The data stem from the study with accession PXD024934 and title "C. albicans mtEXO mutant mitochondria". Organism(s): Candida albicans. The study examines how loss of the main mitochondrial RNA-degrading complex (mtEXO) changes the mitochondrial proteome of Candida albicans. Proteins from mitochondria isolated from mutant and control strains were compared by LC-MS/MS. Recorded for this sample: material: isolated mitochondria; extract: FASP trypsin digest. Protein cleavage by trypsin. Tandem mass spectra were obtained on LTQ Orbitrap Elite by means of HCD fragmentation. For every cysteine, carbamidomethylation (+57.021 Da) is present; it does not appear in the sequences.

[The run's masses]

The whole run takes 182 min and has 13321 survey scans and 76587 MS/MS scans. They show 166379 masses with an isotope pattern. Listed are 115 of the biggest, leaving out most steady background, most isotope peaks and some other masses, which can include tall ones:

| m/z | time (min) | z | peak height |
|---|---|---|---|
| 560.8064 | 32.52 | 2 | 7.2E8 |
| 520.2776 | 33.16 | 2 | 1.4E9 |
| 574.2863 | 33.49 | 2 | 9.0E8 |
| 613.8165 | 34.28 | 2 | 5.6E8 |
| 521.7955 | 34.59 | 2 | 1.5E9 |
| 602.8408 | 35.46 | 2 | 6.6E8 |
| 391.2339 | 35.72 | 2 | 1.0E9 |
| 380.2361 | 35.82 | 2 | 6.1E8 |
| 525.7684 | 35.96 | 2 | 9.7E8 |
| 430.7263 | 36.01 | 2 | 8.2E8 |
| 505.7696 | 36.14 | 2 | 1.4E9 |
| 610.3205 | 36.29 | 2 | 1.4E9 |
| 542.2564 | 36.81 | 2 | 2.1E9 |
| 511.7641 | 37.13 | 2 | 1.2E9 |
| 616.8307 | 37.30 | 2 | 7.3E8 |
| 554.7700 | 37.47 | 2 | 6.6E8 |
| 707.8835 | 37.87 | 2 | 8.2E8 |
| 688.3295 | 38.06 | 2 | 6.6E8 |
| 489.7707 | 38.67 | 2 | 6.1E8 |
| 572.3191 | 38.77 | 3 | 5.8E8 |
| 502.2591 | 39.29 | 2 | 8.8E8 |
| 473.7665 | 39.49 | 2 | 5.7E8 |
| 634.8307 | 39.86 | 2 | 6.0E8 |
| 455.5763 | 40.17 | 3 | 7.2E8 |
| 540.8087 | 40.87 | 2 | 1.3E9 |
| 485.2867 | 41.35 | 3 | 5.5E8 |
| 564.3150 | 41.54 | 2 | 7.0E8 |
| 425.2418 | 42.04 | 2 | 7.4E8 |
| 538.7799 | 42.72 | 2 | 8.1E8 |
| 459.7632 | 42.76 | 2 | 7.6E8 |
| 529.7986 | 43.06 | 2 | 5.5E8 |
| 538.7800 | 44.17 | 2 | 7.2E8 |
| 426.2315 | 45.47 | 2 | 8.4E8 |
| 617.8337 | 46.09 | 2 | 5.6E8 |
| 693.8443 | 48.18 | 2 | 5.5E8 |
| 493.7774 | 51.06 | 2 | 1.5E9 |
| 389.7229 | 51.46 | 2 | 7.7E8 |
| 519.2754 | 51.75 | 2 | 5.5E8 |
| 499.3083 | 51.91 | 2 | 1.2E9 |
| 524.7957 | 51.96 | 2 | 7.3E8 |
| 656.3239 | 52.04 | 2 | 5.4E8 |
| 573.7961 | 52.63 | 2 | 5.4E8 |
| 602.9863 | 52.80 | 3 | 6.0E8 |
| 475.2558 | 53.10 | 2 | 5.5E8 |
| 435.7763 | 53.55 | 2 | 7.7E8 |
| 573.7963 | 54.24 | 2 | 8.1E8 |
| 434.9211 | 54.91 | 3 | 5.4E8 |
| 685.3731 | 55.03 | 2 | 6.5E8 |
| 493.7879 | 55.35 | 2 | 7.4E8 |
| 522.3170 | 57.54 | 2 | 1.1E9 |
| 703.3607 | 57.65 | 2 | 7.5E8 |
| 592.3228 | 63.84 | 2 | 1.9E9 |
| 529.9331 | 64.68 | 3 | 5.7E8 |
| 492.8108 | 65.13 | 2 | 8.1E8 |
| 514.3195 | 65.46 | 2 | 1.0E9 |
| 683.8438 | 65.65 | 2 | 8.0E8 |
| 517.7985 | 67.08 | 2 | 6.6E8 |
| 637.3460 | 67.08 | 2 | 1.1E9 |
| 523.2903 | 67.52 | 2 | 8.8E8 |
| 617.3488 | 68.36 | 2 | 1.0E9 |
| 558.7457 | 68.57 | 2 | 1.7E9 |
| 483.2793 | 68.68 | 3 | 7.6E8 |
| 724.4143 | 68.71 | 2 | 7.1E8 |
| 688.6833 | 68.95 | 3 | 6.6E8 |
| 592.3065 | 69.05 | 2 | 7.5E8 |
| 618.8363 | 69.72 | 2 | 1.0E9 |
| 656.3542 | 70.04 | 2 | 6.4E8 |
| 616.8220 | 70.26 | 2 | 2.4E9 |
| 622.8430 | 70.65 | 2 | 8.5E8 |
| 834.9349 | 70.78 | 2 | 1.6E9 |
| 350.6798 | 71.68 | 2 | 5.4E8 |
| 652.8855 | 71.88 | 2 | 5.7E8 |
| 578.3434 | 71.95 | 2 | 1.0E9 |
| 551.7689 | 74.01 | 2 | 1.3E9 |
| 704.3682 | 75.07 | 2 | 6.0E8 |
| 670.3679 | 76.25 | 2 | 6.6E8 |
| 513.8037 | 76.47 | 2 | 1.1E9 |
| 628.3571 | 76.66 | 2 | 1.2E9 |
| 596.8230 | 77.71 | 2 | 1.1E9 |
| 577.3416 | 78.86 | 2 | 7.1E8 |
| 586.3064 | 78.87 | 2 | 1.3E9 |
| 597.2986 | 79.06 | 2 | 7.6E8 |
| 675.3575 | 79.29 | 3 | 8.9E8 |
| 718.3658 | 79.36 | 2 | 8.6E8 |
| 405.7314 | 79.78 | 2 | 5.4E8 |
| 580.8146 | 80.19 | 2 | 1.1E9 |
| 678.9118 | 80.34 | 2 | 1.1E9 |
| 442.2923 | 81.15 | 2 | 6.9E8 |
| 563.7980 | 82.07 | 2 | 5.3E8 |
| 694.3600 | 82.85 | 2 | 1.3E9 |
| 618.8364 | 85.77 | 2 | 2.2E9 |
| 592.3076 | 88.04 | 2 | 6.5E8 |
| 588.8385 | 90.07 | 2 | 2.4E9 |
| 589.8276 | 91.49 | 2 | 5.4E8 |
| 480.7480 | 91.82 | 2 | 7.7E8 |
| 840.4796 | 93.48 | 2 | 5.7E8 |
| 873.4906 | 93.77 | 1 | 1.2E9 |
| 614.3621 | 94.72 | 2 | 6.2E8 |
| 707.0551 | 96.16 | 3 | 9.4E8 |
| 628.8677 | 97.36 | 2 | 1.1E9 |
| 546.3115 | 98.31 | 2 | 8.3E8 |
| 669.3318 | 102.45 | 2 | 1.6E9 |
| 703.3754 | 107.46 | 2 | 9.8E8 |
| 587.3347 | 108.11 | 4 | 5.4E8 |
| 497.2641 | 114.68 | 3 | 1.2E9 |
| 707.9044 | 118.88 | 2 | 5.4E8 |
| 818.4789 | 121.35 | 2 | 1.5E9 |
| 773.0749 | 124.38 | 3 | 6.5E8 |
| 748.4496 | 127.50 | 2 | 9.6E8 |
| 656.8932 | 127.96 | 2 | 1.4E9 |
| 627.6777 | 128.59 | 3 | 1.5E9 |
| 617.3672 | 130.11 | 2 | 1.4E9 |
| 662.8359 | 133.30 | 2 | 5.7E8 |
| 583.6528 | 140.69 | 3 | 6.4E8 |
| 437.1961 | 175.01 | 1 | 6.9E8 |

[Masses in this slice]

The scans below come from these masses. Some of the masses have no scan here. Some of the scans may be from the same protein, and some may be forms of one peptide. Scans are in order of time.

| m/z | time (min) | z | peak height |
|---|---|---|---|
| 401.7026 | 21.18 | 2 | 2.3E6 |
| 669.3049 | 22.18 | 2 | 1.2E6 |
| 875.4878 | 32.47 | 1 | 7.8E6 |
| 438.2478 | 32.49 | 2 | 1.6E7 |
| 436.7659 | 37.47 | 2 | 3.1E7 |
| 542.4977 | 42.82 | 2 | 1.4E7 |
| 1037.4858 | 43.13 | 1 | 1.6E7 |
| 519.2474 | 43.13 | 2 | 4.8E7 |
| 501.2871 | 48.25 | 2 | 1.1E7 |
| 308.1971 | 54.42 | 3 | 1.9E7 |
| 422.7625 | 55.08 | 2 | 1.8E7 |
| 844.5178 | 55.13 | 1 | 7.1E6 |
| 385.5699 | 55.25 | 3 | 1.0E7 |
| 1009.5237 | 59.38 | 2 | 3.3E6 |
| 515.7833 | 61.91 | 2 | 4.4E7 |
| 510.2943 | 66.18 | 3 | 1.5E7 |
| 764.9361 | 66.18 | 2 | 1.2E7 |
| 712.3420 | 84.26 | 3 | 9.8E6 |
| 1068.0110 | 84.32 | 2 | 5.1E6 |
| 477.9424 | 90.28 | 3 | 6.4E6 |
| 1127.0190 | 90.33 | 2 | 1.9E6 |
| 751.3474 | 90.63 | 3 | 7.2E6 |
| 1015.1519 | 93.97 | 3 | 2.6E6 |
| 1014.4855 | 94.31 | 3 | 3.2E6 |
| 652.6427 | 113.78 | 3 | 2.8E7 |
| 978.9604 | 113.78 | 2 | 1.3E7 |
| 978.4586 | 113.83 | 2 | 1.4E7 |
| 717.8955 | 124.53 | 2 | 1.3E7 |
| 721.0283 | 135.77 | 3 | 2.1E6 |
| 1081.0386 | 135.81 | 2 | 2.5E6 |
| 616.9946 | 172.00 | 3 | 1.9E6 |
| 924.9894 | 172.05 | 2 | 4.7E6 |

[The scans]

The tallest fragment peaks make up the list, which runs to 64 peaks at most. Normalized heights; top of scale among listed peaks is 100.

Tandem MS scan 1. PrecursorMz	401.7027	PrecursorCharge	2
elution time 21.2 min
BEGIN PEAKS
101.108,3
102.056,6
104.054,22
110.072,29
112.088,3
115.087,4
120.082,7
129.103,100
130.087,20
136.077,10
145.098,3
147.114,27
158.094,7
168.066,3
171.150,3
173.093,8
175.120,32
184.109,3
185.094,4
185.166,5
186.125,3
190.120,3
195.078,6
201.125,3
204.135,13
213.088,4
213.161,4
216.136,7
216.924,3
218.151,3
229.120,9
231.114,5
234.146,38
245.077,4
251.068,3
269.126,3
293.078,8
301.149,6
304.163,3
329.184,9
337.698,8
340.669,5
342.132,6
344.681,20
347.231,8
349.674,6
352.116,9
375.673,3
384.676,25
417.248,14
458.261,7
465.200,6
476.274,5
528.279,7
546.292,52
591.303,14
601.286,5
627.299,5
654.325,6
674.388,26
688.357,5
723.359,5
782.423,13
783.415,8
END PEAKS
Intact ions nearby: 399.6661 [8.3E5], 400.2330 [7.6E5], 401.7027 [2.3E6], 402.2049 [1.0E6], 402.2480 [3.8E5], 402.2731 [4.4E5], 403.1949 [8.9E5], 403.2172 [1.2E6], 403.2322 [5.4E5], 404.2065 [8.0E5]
Ion assignments: 129.103 = y1-H2O; 234.146 = y2; 147.114 = y1; 344.681 = y6²⁺; 130.087 = y1-NH3; 591.303 = y5; 347.231 = y3; 216.136 = y2-H2O; 458.261 = y4-H2O; 102.056 = imm. E; 342.132 = PDE internal; 195.078 = b2-NH3; 688.357 = y6; 476.274 = y4; 184.109 = a2; 101.108 = imm. K
Leading candidate: NPDELSK [99%]

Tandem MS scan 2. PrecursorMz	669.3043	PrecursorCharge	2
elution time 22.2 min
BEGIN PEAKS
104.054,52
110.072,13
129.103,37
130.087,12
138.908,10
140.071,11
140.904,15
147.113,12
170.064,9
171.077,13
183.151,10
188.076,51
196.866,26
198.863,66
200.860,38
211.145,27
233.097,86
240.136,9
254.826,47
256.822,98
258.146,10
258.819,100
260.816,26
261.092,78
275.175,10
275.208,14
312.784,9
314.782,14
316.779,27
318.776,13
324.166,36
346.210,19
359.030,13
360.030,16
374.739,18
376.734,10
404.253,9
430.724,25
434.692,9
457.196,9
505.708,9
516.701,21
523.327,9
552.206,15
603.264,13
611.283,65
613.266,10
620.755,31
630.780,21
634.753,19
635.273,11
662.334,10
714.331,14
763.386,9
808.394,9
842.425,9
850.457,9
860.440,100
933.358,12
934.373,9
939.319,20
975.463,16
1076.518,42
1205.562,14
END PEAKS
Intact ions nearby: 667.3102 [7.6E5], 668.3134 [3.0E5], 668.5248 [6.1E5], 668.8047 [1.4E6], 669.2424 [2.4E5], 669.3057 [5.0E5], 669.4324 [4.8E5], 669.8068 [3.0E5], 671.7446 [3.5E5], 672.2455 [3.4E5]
Ion assignments: 860.440 = y7; 233.097 = a2; 261.092 = b2; 104.054 = imm. M; 1076.518 = y9; 129.103 = y1-H2O; 430.724 = y7²⁺; 975.463 = y8; 1205.562 = y10; 275.208 = y2; 714.331 = PTEEEK internal; 130.087 = y1-NH3; 147.113 = y1; 933.358 = b8; 662.334 = y5; 404.253 = y3; 763.386 = y6; 842.425 = y7-H2O; 457.196 = PTEE internal
Leading candidate: METDPTEEEKK selected as M+1 [99%]

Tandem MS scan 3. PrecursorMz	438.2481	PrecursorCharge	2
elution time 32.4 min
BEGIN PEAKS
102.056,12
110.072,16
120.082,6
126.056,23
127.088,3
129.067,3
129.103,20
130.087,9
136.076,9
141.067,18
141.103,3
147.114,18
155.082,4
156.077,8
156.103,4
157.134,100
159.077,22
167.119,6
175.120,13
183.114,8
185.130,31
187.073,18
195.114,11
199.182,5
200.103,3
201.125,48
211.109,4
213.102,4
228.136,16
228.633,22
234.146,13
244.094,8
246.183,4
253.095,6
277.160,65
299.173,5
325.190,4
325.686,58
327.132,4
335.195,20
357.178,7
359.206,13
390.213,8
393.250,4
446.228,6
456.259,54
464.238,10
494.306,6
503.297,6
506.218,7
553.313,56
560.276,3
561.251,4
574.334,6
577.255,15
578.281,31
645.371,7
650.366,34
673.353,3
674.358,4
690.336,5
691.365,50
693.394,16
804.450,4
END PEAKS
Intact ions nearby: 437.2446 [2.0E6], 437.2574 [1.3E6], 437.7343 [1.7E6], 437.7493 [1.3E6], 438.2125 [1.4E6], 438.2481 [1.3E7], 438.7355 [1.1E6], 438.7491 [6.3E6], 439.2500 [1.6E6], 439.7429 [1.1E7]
Ion assignments: 157.134 = a2; 691.365 = y6; 578.281 = y5; 185.130 = b2; 335.195 = y3; 129.103 = y1-H2O; 147.114 = y1; 234.146 = y2; 102.056 = imm. E; 464.238 = y4; 130.087 = y1-NH3; 357.178 = LNE internal; 446.228 = y4-H2O; 167.119 = b2-H2O; 561.251 = y5-NH3; 804.450 = y7; 673.353 = y6-H2O; 560.276 = y5-H2O
Leading candidate: ALLNETSK [99%]
Probably mixed in: LNAAIGASR, charge 2, m/z 436.75; its peaks: 175.120 = y1; 228.136 = b2; 299.173 = b3; 390.213 = y4; 503.297 = y5; 574.334 = y6; 645.371 = y7

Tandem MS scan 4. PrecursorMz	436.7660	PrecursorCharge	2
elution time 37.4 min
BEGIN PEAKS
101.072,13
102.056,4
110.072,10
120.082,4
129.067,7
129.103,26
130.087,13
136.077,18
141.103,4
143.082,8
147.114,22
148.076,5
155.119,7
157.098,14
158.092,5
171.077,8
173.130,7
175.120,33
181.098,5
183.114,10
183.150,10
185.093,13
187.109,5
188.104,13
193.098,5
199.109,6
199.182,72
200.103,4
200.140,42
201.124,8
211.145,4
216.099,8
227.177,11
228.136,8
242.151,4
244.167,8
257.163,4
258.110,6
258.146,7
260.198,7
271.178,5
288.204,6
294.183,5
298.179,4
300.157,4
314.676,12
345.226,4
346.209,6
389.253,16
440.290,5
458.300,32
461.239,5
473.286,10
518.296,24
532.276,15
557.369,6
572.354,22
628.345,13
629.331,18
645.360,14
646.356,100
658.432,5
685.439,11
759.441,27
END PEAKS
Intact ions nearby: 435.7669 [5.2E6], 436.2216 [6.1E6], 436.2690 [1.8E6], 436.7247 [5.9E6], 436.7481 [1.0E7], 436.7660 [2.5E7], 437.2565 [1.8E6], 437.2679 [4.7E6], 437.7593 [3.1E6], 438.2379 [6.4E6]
Ion assignments: 646.356 = y5; 199.182 = a2; 175.120 = y1; 759.441 = y6; 518.296 = y4; 629.331 = y5-NH3; 389.253 = y3; 628.345 = y5-H2O; 101.072 = imm. Q; 314.676 = y5-H2O²⁺; 227.177 = b2; 288.204 = y2; 258.110 = QE internal; 158.092 = y1-NH3; 271.178 = y2-NH3; 242.151 = IQ internal; 102.056 = imm. E
Leading candidate: IIQETIR [50%] or ILQETIR [50%]
Mass alone cannot separate the I and L versions.

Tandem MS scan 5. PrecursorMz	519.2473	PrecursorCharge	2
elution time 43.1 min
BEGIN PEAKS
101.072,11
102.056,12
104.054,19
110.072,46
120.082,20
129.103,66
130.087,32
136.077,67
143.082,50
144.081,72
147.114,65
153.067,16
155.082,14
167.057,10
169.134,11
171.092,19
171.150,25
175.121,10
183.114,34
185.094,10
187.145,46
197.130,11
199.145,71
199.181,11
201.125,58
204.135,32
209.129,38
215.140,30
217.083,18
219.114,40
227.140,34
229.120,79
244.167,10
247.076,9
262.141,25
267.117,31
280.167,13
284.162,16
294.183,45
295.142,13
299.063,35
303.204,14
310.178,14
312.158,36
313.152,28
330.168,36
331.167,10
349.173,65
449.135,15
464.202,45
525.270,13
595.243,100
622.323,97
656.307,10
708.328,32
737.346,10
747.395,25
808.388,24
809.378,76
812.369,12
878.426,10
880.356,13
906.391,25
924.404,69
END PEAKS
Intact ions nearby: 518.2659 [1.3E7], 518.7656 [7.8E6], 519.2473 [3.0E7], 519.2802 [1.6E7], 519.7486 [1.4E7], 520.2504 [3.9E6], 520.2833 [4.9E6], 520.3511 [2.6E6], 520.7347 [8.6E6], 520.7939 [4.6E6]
Ion assignments: 595.243 = y5; 229.120 = b2; 809.378 = y7; 924.404 = y8; 129.103 = y1-H2O; 147.114 = y1; 349.173 = y3; 201.125 = a2; 464.202 = y4; 312.158 = b3-H2O; 330.168 = b3; 708.328 = y6; 130.087 = y1-NH3; 906.391 = y8-H2O; 262.141 = y2; 104.054 = imm. M; 449.135 = MDSD internal; 331.167 = y3-H2O
Leading candidate: IDTIMDSDK [99%]

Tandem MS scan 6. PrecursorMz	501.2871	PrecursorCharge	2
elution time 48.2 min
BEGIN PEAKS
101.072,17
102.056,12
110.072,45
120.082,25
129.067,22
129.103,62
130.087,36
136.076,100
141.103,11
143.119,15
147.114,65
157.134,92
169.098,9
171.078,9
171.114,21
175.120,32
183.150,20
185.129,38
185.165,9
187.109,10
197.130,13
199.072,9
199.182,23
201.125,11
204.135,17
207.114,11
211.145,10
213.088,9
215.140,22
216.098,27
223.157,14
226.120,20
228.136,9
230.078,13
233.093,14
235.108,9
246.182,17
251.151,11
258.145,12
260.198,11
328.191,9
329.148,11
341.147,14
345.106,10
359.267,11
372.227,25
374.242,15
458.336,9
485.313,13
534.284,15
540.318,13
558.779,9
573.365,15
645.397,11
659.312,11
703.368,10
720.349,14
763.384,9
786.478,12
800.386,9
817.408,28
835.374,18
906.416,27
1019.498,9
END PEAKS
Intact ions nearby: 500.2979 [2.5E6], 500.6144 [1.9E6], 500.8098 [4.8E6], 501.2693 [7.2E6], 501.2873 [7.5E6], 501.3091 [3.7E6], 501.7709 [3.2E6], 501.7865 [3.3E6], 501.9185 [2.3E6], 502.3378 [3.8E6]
Ion assignments: 147.114 = y1; 129.103 = y1-H2O; 130.087 = y1-NH3; 216.098 = b2; 246.182 = y2; 573.365 = y5; 786.478 = y7; 359.267 = y3; 199.072 = b2-NH3; 458.336 = y4
Leading candidate: TNNVDVLVK [99%]

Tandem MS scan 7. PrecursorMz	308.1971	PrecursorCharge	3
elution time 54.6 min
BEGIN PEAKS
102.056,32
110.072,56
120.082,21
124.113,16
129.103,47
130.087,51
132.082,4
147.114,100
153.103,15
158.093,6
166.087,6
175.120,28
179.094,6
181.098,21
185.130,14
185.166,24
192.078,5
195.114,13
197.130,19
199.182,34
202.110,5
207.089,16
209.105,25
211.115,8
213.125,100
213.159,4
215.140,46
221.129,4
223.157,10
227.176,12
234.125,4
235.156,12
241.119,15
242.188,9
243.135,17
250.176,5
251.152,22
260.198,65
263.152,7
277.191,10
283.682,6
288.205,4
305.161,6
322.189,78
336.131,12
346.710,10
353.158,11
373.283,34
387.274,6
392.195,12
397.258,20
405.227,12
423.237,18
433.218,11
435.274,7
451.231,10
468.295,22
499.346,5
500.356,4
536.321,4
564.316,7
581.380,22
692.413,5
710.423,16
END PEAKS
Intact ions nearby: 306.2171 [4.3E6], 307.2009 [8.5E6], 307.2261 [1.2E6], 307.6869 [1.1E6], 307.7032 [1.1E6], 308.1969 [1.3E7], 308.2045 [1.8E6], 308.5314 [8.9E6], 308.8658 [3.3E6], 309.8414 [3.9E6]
Ion assignments: 147.114 = y1; 322.189 = LAH internal; 260.198 = y2; 110.072 = imm. H; 130.087 = y1-NH3; 129.103 = y1-H2O; 102.056 = imm. E; 185.166 = a2; 581.380 = y5; 468.295 = y4; 397.258 = y3; 710.423 = y6; 451.231 = ELAH internal; 346.710 = y6-H2O²⁺; 242.188 = y2-H2O; 435.274 = LAHL internal; 692.413 = y6-H2O; 213.159 = b2
Leading candidate: VLELAHLK [99%]

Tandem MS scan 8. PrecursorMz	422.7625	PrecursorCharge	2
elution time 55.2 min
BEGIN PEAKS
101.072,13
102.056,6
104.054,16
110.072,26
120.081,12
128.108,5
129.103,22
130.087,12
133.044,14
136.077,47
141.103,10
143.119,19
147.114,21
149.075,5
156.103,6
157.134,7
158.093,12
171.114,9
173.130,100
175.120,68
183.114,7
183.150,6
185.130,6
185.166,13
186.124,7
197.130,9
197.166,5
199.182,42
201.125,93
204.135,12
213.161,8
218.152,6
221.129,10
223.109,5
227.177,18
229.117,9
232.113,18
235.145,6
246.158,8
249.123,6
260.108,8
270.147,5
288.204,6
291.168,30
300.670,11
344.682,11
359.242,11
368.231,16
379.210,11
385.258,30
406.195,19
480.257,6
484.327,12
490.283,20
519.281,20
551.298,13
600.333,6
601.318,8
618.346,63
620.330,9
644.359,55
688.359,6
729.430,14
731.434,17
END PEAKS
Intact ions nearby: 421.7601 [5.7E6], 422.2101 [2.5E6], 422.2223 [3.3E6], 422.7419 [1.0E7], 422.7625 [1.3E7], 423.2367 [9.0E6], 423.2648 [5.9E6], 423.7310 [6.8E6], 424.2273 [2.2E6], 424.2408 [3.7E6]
Ion assignments: 618.346 = y6; 199.182 = a2; 291.168 = y3; 129.103 = y1-H2O; 147.114 = y1; 519.281 = y5; 406.195 = y4; 227.177 = b2; 731.434 = y7; 204.135 = y2; 130.087 = y1-NH3; 300.670 = y6-H2O²⁺; 601.318 = y6-NH3; 186.124 = y2-H2O; 600.333 = y6-H2O
Leading candidate: ILVLDSGK [99%]

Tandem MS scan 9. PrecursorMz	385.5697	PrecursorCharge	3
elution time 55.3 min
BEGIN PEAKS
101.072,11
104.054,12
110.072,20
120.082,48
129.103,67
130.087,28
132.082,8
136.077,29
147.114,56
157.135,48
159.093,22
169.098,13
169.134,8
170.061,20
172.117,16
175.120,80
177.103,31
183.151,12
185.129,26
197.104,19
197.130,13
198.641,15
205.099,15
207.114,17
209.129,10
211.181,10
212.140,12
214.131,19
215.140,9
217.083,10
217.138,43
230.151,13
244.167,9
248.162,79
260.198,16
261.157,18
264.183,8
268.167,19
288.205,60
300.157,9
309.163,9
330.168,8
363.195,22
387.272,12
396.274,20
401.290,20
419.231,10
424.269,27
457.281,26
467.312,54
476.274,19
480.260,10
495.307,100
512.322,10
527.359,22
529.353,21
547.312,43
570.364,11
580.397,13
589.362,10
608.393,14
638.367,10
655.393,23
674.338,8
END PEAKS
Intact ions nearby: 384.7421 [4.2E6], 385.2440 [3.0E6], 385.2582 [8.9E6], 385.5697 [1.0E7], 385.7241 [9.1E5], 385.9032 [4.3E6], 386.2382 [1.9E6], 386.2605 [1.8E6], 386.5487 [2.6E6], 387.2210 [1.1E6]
Ion assignments: 495.307 = b5; 248.162 = y2; 129.103 = y1-H2O; 147.114 = y1; 467.312 = a5; 547.312 = y5; 130.087 = y1-NH3; 424.269 = b4; 396.274 = a4; 476.274 = y4; 197.104 = b2-NH3; 214.131 = b2; 608.393 = b6; 580.397 = a6; 230.151 = y2-H2O; 300.157 = ALD internal; 330.168 = LDT internal
Leading candidate: GRPLAIALDTK [99%]

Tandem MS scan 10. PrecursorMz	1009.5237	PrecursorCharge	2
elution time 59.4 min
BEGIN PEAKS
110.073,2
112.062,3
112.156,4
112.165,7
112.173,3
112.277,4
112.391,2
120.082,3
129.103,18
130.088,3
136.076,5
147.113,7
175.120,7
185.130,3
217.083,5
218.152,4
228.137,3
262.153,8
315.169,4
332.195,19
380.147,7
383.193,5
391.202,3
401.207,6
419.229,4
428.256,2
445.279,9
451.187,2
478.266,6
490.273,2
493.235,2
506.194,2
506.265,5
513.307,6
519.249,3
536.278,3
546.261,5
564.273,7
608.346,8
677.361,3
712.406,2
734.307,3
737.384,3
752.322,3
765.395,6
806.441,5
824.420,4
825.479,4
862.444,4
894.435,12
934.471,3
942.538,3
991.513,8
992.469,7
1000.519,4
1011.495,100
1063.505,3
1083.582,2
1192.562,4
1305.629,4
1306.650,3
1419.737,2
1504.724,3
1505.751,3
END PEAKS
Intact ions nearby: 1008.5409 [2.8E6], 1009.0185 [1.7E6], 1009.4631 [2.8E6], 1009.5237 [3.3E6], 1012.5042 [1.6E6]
Ion assignments: 332.195 = y3; 129.103 = y1-H2O; 147.113 = y1; 513.307 = b5; 401.207 = y4-H2O; 506.265 = y5; 315.169 = y3-NH3; 1000.519 = precursor-NH3²⁺; 1192.562 = y12; 419.229 = y4; 1305.629 = y13; 825.479 = b8; 934.471 = y10; 1063.505 = y11; 1504.724 = y15; 130.088 = y1-NH3; 712.406 = b7; 1083.582 = b10
Leading candidate: KVGLDAQIEEGGSNLSSGQK selected as M+1 [90%]

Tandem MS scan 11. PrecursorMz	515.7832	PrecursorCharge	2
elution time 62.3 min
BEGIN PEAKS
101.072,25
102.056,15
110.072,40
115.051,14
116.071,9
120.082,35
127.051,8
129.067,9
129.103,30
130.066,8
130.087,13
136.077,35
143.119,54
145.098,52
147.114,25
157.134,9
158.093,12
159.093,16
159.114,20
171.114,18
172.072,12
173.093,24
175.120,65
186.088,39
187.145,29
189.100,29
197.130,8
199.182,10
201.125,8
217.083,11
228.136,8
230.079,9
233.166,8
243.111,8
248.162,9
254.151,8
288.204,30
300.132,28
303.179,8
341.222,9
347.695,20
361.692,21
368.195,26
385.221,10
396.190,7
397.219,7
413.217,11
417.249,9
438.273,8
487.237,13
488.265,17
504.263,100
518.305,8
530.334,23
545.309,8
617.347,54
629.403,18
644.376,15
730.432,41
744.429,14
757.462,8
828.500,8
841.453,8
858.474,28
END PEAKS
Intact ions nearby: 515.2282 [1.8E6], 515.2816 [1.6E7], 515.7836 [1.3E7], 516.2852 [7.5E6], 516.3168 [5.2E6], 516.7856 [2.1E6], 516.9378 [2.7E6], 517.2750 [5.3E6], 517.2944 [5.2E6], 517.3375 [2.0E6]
Ion assignments: 175.120 = y1; 145.098 = a2; 288.204 = y2; 858.474 = y7; 173.093 = b2; 530.334 = y4; 629.403 = y5; 102.056 = imm. E; 744.429 = y6; 158.093 = y1-NH3; 417.249 = y3; 841.453 = y7-NH3
Leading candidate: TANDVLEIR [99%]

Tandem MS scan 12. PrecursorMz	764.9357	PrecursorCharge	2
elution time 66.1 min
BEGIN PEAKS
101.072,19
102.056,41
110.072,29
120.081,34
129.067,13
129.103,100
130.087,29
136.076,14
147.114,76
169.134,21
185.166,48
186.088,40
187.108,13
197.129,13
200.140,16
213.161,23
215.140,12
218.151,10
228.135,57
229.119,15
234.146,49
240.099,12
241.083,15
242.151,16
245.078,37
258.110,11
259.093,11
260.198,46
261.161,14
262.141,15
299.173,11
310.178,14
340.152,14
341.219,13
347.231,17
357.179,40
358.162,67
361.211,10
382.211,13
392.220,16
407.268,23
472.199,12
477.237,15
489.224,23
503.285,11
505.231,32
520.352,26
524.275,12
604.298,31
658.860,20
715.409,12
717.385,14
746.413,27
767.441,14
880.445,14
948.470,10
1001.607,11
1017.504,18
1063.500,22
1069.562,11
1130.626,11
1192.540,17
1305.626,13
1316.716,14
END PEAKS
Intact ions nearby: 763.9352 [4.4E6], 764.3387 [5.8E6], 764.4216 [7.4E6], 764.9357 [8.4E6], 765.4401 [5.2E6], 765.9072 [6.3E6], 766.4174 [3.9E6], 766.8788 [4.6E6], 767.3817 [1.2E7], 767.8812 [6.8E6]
Ion assignments: 129.103 = y1-H2O; 147.114 = y1; 234.146 = y2; 185.166 = a2; 102.056 = imm. E; 357.179 = DIQ internal; 130.087 = y1-NH3; 213.161 = b2; 658.860 = y12²⁺; 101.072 = imm. Q; 347.231 = y3; 1316.716 = y12; 715.409 = y13²⁺; 1069.562 = b10; 1001.607 = y9
Leading candidate: VLGEEGKDIQIISK [99%]

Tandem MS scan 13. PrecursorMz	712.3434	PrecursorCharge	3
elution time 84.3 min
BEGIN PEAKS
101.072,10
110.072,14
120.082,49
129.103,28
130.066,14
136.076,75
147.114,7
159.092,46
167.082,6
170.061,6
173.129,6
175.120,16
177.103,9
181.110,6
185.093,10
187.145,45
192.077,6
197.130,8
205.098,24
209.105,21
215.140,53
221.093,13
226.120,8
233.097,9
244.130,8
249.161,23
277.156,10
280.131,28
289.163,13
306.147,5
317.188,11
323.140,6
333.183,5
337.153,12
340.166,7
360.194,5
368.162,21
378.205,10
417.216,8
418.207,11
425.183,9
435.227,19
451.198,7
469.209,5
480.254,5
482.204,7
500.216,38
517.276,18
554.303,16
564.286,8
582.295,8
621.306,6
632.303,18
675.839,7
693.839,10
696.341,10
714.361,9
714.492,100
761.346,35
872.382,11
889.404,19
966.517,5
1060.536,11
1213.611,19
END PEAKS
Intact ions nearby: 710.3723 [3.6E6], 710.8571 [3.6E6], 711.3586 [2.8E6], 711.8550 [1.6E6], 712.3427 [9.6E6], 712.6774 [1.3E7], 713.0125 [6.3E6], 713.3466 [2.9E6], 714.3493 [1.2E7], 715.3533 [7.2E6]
Ion assignments: 136.076 = imm. Y; 159.092 = imm. W; 761.346 = y6; 249.161 = a2; 889.404 = y7; 632.303 = y5; 517.276 = y4; 175.120 = y1; 289.163 = y2; 418.207 = y3; 1060.536 = b9; 872.382 = y7-NH3; 101.072 = imm. Q; 277.156 = b2
Leading candidate: IYDKPSIENWQEDVENR [99%]

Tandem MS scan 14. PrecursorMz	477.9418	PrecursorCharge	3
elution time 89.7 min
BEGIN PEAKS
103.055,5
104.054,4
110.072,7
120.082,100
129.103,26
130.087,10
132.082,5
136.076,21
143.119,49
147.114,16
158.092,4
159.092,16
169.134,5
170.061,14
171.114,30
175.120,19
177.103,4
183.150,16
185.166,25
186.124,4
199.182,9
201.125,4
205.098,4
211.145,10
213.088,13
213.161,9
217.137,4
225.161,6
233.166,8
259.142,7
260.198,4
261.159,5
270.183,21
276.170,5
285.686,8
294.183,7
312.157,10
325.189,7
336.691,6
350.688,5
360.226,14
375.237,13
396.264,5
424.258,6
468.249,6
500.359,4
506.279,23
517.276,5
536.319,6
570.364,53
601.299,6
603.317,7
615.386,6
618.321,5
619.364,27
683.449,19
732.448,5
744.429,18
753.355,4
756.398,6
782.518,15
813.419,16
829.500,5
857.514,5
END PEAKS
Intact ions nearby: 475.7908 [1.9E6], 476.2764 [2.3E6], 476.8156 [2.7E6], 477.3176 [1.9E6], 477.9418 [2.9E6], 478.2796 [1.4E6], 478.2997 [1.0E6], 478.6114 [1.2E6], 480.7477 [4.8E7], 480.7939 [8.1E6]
Ion assignments: 619.364 = y5; 506.279 = y4; 136.076 = imm. Y; 175.120 = y1; 375.237 = y3; 603.317 = b5; 259.142 = y2-NH3; 732.448 = y6; 350.688 = b6²⁺; 276.170 = y2; 829.500 = y7; 158.092 = y1-NH3; 104.054 = imm. M
Leading candidate: YKPDVPILMVTR [99%]
Probably mixed in: GIVLPIGGVK, charge 2, m/z 476.82; its peaks: 147.114 = y1; 171.114 = b2; 270.183 = b3; 360.226 = y4; 570.364 = y6; 683.449 = y7; 782.518 = y8

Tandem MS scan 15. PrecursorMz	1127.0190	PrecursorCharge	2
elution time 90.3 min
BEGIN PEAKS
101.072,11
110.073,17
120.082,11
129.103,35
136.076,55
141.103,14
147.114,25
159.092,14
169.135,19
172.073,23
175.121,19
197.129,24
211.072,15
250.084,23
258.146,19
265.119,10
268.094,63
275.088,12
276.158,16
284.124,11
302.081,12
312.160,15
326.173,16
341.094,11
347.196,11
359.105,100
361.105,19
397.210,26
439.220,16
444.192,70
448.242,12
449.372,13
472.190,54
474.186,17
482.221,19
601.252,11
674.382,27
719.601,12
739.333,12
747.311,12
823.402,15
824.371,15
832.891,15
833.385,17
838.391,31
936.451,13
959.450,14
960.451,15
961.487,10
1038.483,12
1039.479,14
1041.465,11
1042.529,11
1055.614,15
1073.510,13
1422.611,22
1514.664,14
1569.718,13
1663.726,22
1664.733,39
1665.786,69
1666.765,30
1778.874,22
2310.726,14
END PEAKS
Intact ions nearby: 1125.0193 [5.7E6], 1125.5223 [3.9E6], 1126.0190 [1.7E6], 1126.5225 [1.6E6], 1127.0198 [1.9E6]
Ion assignments: 136.076 = imm. Y; 129.103 = y1-H2O; 147.114 = y1; 172.073 = b2; 1422.611 = y12; 258.146 = y2-H2O; 110.073 = imm. H; 276.158 = y2; 1514.664 = b14-NH3; 959.450 = y17²⁺; 1073.510 = y9; 936.451 = y8; 448.242 = y4; 347.196 = y3
Leading candidate: GNYPVEAVSMMHNTCLTAEK selected as M+1 [90%]

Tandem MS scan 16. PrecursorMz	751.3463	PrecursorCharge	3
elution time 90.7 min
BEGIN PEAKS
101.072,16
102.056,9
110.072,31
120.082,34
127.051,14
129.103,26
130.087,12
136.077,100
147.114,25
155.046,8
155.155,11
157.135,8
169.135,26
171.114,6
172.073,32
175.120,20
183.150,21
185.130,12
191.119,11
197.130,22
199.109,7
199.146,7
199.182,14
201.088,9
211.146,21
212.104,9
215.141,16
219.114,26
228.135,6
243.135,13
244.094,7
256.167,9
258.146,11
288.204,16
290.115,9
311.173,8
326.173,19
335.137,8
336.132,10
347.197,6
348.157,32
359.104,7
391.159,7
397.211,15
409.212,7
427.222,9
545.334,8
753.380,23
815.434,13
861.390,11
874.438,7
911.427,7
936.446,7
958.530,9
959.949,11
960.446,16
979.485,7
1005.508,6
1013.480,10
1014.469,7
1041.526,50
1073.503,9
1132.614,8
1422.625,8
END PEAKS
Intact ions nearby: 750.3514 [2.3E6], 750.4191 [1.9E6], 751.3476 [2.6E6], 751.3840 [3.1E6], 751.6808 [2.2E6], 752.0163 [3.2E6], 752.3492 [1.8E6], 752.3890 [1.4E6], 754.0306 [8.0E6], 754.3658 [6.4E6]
Ion assignments: 136.077 = imm. Y; 172.073 = b2; 110.072 = imm. H; 129.103 = y1-H2O; 147.114 = y1; 326.173 = PVE internal; 397.211 = PVEA internal; 130.087 = y1-NH3; 258.146 = y2-H2O; 861.390 = y15²⁺; 102.056 = imm. E; 1073.503 = y9; 155.046 = b2-NH3; 335.137 = b3; 1422.625 = y12; 936.446 = y8; 347.197 = y3
Leading candidate: GNYPVEAVSMMHNTCLTAEK [90%]

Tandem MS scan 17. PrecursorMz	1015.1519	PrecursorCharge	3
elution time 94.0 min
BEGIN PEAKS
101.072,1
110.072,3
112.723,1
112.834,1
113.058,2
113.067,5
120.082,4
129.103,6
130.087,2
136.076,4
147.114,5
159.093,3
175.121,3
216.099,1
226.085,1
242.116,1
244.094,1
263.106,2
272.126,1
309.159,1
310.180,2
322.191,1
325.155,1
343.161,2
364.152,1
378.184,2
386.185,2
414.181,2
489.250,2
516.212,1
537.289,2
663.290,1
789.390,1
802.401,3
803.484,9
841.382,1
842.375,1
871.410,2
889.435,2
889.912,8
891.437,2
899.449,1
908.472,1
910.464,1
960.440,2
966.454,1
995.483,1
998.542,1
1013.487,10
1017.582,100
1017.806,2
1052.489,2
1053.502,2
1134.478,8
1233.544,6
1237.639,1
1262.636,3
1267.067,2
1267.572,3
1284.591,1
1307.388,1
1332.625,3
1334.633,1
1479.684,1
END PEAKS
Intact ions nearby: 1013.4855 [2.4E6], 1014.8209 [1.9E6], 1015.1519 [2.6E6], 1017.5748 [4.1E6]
Ion assignments: 889.912 = y15²⁺; 129.103 = y1-H2O; 147.114 = y1; 136.076 = imm. Y; 120.082 = imm. F; 1262.636 = b12; 110.072 = imm. H; 310.180 = y2; 960.440 = y8; 1052.489 = b10; 130.087 = y1-NH3; 889.435 = b9; 343.161 = b4-H2O; 242.116 = b3-H2O; 841.382 = y14²⁺
Leading candidate: TGTTIGDKDYPIPPNHEMIFTTDDAYK selected as M+3 [85%] or TGTTIGDKDYPIPPN(deam)HEMIFTTDDAYK selected as M+2 [5%]
Either deamidation, or the instrument picked a heavier isotope.

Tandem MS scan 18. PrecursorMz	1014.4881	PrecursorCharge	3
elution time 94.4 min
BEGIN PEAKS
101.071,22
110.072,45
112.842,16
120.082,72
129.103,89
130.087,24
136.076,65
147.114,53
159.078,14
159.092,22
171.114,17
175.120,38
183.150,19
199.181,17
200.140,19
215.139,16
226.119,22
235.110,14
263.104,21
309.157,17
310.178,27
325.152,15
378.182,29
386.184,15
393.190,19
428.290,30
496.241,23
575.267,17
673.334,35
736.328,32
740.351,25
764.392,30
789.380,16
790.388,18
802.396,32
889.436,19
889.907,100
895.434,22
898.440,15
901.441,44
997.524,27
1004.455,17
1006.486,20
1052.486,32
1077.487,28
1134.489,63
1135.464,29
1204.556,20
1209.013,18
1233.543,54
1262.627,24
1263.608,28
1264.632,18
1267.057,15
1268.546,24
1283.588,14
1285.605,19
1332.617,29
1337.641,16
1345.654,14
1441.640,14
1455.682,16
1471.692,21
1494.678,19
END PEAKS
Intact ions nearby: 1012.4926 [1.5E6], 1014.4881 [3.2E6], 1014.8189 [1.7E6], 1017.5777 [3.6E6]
Ion assignments: 889.907 = y15²⁺; 129.103 = y1-H2O; 120.082 = imm. F; 136.076 = imm. Y; 147.114 = y1; 110.072 = imm. H; 1052.486 = b10; 310.178 = y2; 1262.627 = b12; 130.087 = y1-NH3; 496.241 = y4; 1204.556 = y10; 889.436 = b9; 309.157 = PPN internal; 575.267 = b11²⁺; 159.078 = b2
Leading candidate: TGTTIGDKDYPIPPNHEMIFTTDDAYK selected as M+1 [90%]

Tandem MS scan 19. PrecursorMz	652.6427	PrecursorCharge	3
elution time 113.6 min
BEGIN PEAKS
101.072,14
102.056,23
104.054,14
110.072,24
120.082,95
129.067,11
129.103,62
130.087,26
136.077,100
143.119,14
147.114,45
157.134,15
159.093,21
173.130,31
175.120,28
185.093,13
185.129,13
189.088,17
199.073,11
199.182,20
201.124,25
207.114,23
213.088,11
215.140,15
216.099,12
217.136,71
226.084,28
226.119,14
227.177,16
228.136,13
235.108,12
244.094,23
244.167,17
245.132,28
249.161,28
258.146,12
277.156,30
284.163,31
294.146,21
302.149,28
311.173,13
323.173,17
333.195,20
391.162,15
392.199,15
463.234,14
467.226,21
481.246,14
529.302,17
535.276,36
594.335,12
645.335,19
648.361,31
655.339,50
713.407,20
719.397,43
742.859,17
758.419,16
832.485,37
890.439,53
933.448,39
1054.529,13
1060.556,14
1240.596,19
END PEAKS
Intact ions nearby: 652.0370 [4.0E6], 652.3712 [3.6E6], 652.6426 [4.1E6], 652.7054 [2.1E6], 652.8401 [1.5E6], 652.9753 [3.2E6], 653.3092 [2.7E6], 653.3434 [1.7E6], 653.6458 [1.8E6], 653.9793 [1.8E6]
Ion assignments: 136.077 = imm. Y; 120.082 = imm. F; 129.103 = y1-H2O; 147.114 = y1; 226.084 = b2-H2O; 130.087 = y1-NH3; 102.056 = a1; 244.094 = b2; 159.093 = imm. W; 333.195 = y2; 1240.596 = y10; 742.859 = y12²⁺; 1054.529 = y8; 216.099 = a2
Leading candidate: ENLDPFGEYSDDKLWK [90%]

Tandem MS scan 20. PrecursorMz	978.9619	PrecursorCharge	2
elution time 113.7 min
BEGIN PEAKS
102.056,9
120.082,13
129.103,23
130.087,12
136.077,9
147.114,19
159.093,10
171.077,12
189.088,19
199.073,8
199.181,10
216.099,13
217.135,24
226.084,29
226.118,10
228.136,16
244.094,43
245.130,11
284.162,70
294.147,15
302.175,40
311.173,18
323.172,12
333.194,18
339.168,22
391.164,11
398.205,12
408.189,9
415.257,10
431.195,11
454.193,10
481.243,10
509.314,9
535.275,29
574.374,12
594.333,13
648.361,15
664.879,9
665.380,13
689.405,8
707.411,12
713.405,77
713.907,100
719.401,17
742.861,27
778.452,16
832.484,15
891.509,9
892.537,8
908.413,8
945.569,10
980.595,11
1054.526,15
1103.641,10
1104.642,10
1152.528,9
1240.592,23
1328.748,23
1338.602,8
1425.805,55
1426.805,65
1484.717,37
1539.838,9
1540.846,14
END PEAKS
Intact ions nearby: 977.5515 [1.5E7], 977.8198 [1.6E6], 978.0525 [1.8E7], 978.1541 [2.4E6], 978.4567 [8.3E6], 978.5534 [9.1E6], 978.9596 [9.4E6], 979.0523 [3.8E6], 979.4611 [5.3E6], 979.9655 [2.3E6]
Ion assignments: 244.094 = b2; 1484.717 = y12; 226.084 = b2-H2O; 742.861 = y12²⁺; 129.103 = y1-H2O; 1240.592 = y10; 339.168 = b3-H2O; 147.114 = y1; 333.194 = y2; 1054.526 = y8; 120.082 = imm. F; 216.099 = a2; 130.087 = y1-NH3; 574.374 = y4; 431.195 = PFGE internal; 159.093 = imm. W; 454.193 = b4-H2O; 136.077 = imm. Y; 102.056 = a1; 689.405 = y5
Leading candidate: ENLDPFGEYSDDKLWK selected as M+1 [99%]

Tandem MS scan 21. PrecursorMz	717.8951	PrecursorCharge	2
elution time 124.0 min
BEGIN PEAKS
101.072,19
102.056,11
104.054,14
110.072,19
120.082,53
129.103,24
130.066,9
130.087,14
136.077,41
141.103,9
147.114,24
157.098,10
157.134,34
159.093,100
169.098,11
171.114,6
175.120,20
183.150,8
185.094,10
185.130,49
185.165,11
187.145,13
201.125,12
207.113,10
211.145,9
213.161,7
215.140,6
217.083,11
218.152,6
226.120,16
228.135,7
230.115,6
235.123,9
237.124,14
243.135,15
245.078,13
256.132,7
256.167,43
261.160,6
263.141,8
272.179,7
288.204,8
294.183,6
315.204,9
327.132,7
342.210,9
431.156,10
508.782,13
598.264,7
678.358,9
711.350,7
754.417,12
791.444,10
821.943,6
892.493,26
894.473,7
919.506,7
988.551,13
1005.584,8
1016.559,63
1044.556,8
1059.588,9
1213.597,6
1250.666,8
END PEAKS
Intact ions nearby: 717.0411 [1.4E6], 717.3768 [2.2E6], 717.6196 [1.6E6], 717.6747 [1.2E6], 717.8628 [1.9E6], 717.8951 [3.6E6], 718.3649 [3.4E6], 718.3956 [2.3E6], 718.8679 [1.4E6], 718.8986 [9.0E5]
Ion assignments: 1016.559 = y8; 120.082 = imm. F; 185.130 = b2; 256.167 = b3; 136.077 = imm. Y; 157.134 = a2; 175.120 = y1; 101.072 = imm. Q; 508.782 = y8²⁺; 102.056 = imm. E; 791.444 = y6; 678.358 = y5; 1250.666 = y10; 288.204 = y2; 919.506 = y7
Leading candidate: AIAYPQLFNELR [99%]

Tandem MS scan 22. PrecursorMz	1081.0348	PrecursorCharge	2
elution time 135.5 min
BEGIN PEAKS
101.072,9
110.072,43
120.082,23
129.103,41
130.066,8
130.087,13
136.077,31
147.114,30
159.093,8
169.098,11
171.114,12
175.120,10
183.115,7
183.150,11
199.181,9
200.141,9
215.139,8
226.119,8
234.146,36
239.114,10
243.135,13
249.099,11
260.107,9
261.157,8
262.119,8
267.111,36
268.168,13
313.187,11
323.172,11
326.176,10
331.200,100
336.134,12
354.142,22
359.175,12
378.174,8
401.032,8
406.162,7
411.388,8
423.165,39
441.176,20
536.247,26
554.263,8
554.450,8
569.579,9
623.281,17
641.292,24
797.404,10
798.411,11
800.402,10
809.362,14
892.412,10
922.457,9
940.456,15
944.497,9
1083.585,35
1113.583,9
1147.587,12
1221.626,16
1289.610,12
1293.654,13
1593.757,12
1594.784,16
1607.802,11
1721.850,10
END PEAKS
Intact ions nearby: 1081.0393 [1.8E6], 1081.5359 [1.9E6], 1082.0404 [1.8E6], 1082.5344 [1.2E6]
Ion assignments: 331.200 = y3; 110.072 = imm. H; 129.103 = y1-H2O; 423.165 = b4-H2O; 267.111 = b2; 234.146 = y2; 147.114 = y1; 536.247 = b5-H2O; 641.292 = b6; 120.082 = imm. F; 354.142 = b3; 441.176 = b4; 623.281 = b6-H2O; 1221.626 = y11; 940.456 = b8; 809.362 = b7-H2O; 130.087 = y1-NH3; 336.134 = b3-H2O; 1607.802 = y14; 313.187 = y3-H2O; 249.099 = b2-H2O; 239.114 = a2; 554.263 = b5; 159.093 = imm. W; 262.119 = NF internal
Leading candidate: (ac)-SHSSLSWLSNFNVETVPSK [99%]

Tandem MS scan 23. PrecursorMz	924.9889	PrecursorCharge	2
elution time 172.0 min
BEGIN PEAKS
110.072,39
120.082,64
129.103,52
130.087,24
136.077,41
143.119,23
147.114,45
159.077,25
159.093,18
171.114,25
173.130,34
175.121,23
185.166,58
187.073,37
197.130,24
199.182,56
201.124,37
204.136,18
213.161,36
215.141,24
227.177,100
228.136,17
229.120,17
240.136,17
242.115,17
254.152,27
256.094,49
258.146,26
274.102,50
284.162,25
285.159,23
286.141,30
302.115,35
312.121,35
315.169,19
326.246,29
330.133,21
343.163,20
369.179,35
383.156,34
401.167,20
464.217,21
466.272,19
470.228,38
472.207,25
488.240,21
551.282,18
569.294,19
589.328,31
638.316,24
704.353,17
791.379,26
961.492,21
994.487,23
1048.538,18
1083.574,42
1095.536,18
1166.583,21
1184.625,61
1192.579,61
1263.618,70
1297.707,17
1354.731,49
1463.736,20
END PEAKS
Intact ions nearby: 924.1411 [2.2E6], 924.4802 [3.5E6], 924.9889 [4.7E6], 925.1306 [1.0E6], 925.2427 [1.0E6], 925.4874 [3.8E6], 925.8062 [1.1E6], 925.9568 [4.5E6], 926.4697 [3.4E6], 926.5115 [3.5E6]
Ion assignments: 227.177 = b2; 120.082 = imm. F; 199.182 = a2; 129.103 = y1-H2O; 147.114 = y1; 326.246 = b3; 130.087 = y1-NH3; 638.316 = y5; 994.487 = y9; 1166.583 = y11; 1095.536 = y10
Leading candidate: ILVLDEATAAVDFQTDK [90%]

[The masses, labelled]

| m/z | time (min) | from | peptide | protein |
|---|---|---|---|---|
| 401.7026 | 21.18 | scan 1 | NPDELSK | MLT1 |
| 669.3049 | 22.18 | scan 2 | METDPTEEEKK selected as M+1 | MLT1 |
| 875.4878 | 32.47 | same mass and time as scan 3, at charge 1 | ALLNETSK | MLT1 |
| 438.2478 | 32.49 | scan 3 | ALLNETSK | MLT1 |
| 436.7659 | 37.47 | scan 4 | IIQETIR (I or L uncertain) | MLT1 |
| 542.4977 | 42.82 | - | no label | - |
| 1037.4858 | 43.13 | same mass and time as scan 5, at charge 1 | IDTIMDSDK | MLT1 |
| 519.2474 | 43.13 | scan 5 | IDTIMDSDK | MLT1 |
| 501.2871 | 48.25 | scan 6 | TNNVDVLVK | CDC19 |
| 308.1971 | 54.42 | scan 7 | VLELAHLK | MLT1 |
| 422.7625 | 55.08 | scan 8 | ILVLDSGK | MLT1 |
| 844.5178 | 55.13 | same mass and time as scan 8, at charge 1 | ILVLDSGK | MLT1 |
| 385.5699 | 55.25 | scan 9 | GRPLAIALDTK | CDC19 |
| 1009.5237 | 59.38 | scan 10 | KVGLDAQIEEGGSNLSSGQK selected as M+1 | MLT1 |
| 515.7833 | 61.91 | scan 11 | TANDVLEIR | CDC19 |
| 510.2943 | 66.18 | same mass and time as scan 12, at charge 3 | VLGEEGKDIQIISK | CDC19 |
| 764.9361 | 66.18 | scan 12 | VLGEEGKDIQIISK | CDC19 |
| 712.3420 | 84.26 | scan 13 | IYDKPSIENWQEDVENR | CDC19 |
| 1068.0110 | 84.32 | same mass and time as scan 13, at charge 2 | IYDKPSIENWQEDVENR | CDC19 |
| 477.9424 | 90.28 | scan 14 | YKPDVPILMVTR | CDC19 |
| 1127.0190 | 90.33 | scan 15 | GNYPVEAVSMMHNTCLTAEK selected as M+1 | CDC19 |
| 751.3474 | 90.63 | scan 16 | GNYPVEAVSMMHNTCLTAEK | CDC19 |
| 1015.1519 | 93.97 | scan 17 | TGTTIGDKDYPIPPNHEMIFTTDDAYK selected as M+3 | CDC19 |
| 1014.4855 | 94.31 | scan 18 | TGTTIGDKDYPIPPNHEMIFTTDDAYK selected as M+1 | CDC19 |
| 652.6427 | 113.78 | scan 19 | ENLDPFGEYSDDKLWK | MLT1 |
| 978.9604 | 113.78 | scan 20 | ENLDPFGEYSDDKLWK selected as M+1 | MLT1 |
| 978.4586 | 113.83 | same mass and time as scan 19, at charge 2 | ENLDPFGEYSDDKLWK | MLT1 |
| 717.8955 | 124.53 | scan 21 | AIAYPQLFNELR | CDC19 |
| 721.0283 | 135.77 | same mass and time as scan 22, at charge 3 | (ac)-SHSSLSWLSNFNVETVPSK | CDC19 |
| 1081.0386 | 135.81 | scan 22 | (ac)-SHSSLSWLSNFNVETVPSK | CDC19 |
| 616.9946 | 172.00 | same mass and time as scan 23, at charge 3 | ILVLDEATAAVDFQTDK | MLT1 |
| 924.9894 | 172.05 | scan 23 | ILVLDEATAAVDFQTDK | MLT1 |

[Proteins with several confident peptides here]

- Scans 1, 2, 3, 4, 5, 7, 8, 10, 19, 20 and 23: 10 peptides of Multiple drug resistance-associated protein-like transporter 1 (MLT1, Q5A762). These scans cover residues 1438-1461, 1467-1477, 1481-1507, 1515-1546 and 1561-1577 of its 1606 residues.
- Scans 6, 9, 11, 12, 13, 14, 15, 16, 17, 18, 21 and 22: 10 peptides of Pyruvate kinase (CDC19, P46614). These scans cover residues 2-20, 35-43, 80-90, 96-122, 221-229, 231-244, 342-373, 418-429 and 447-463 of its 504 residues.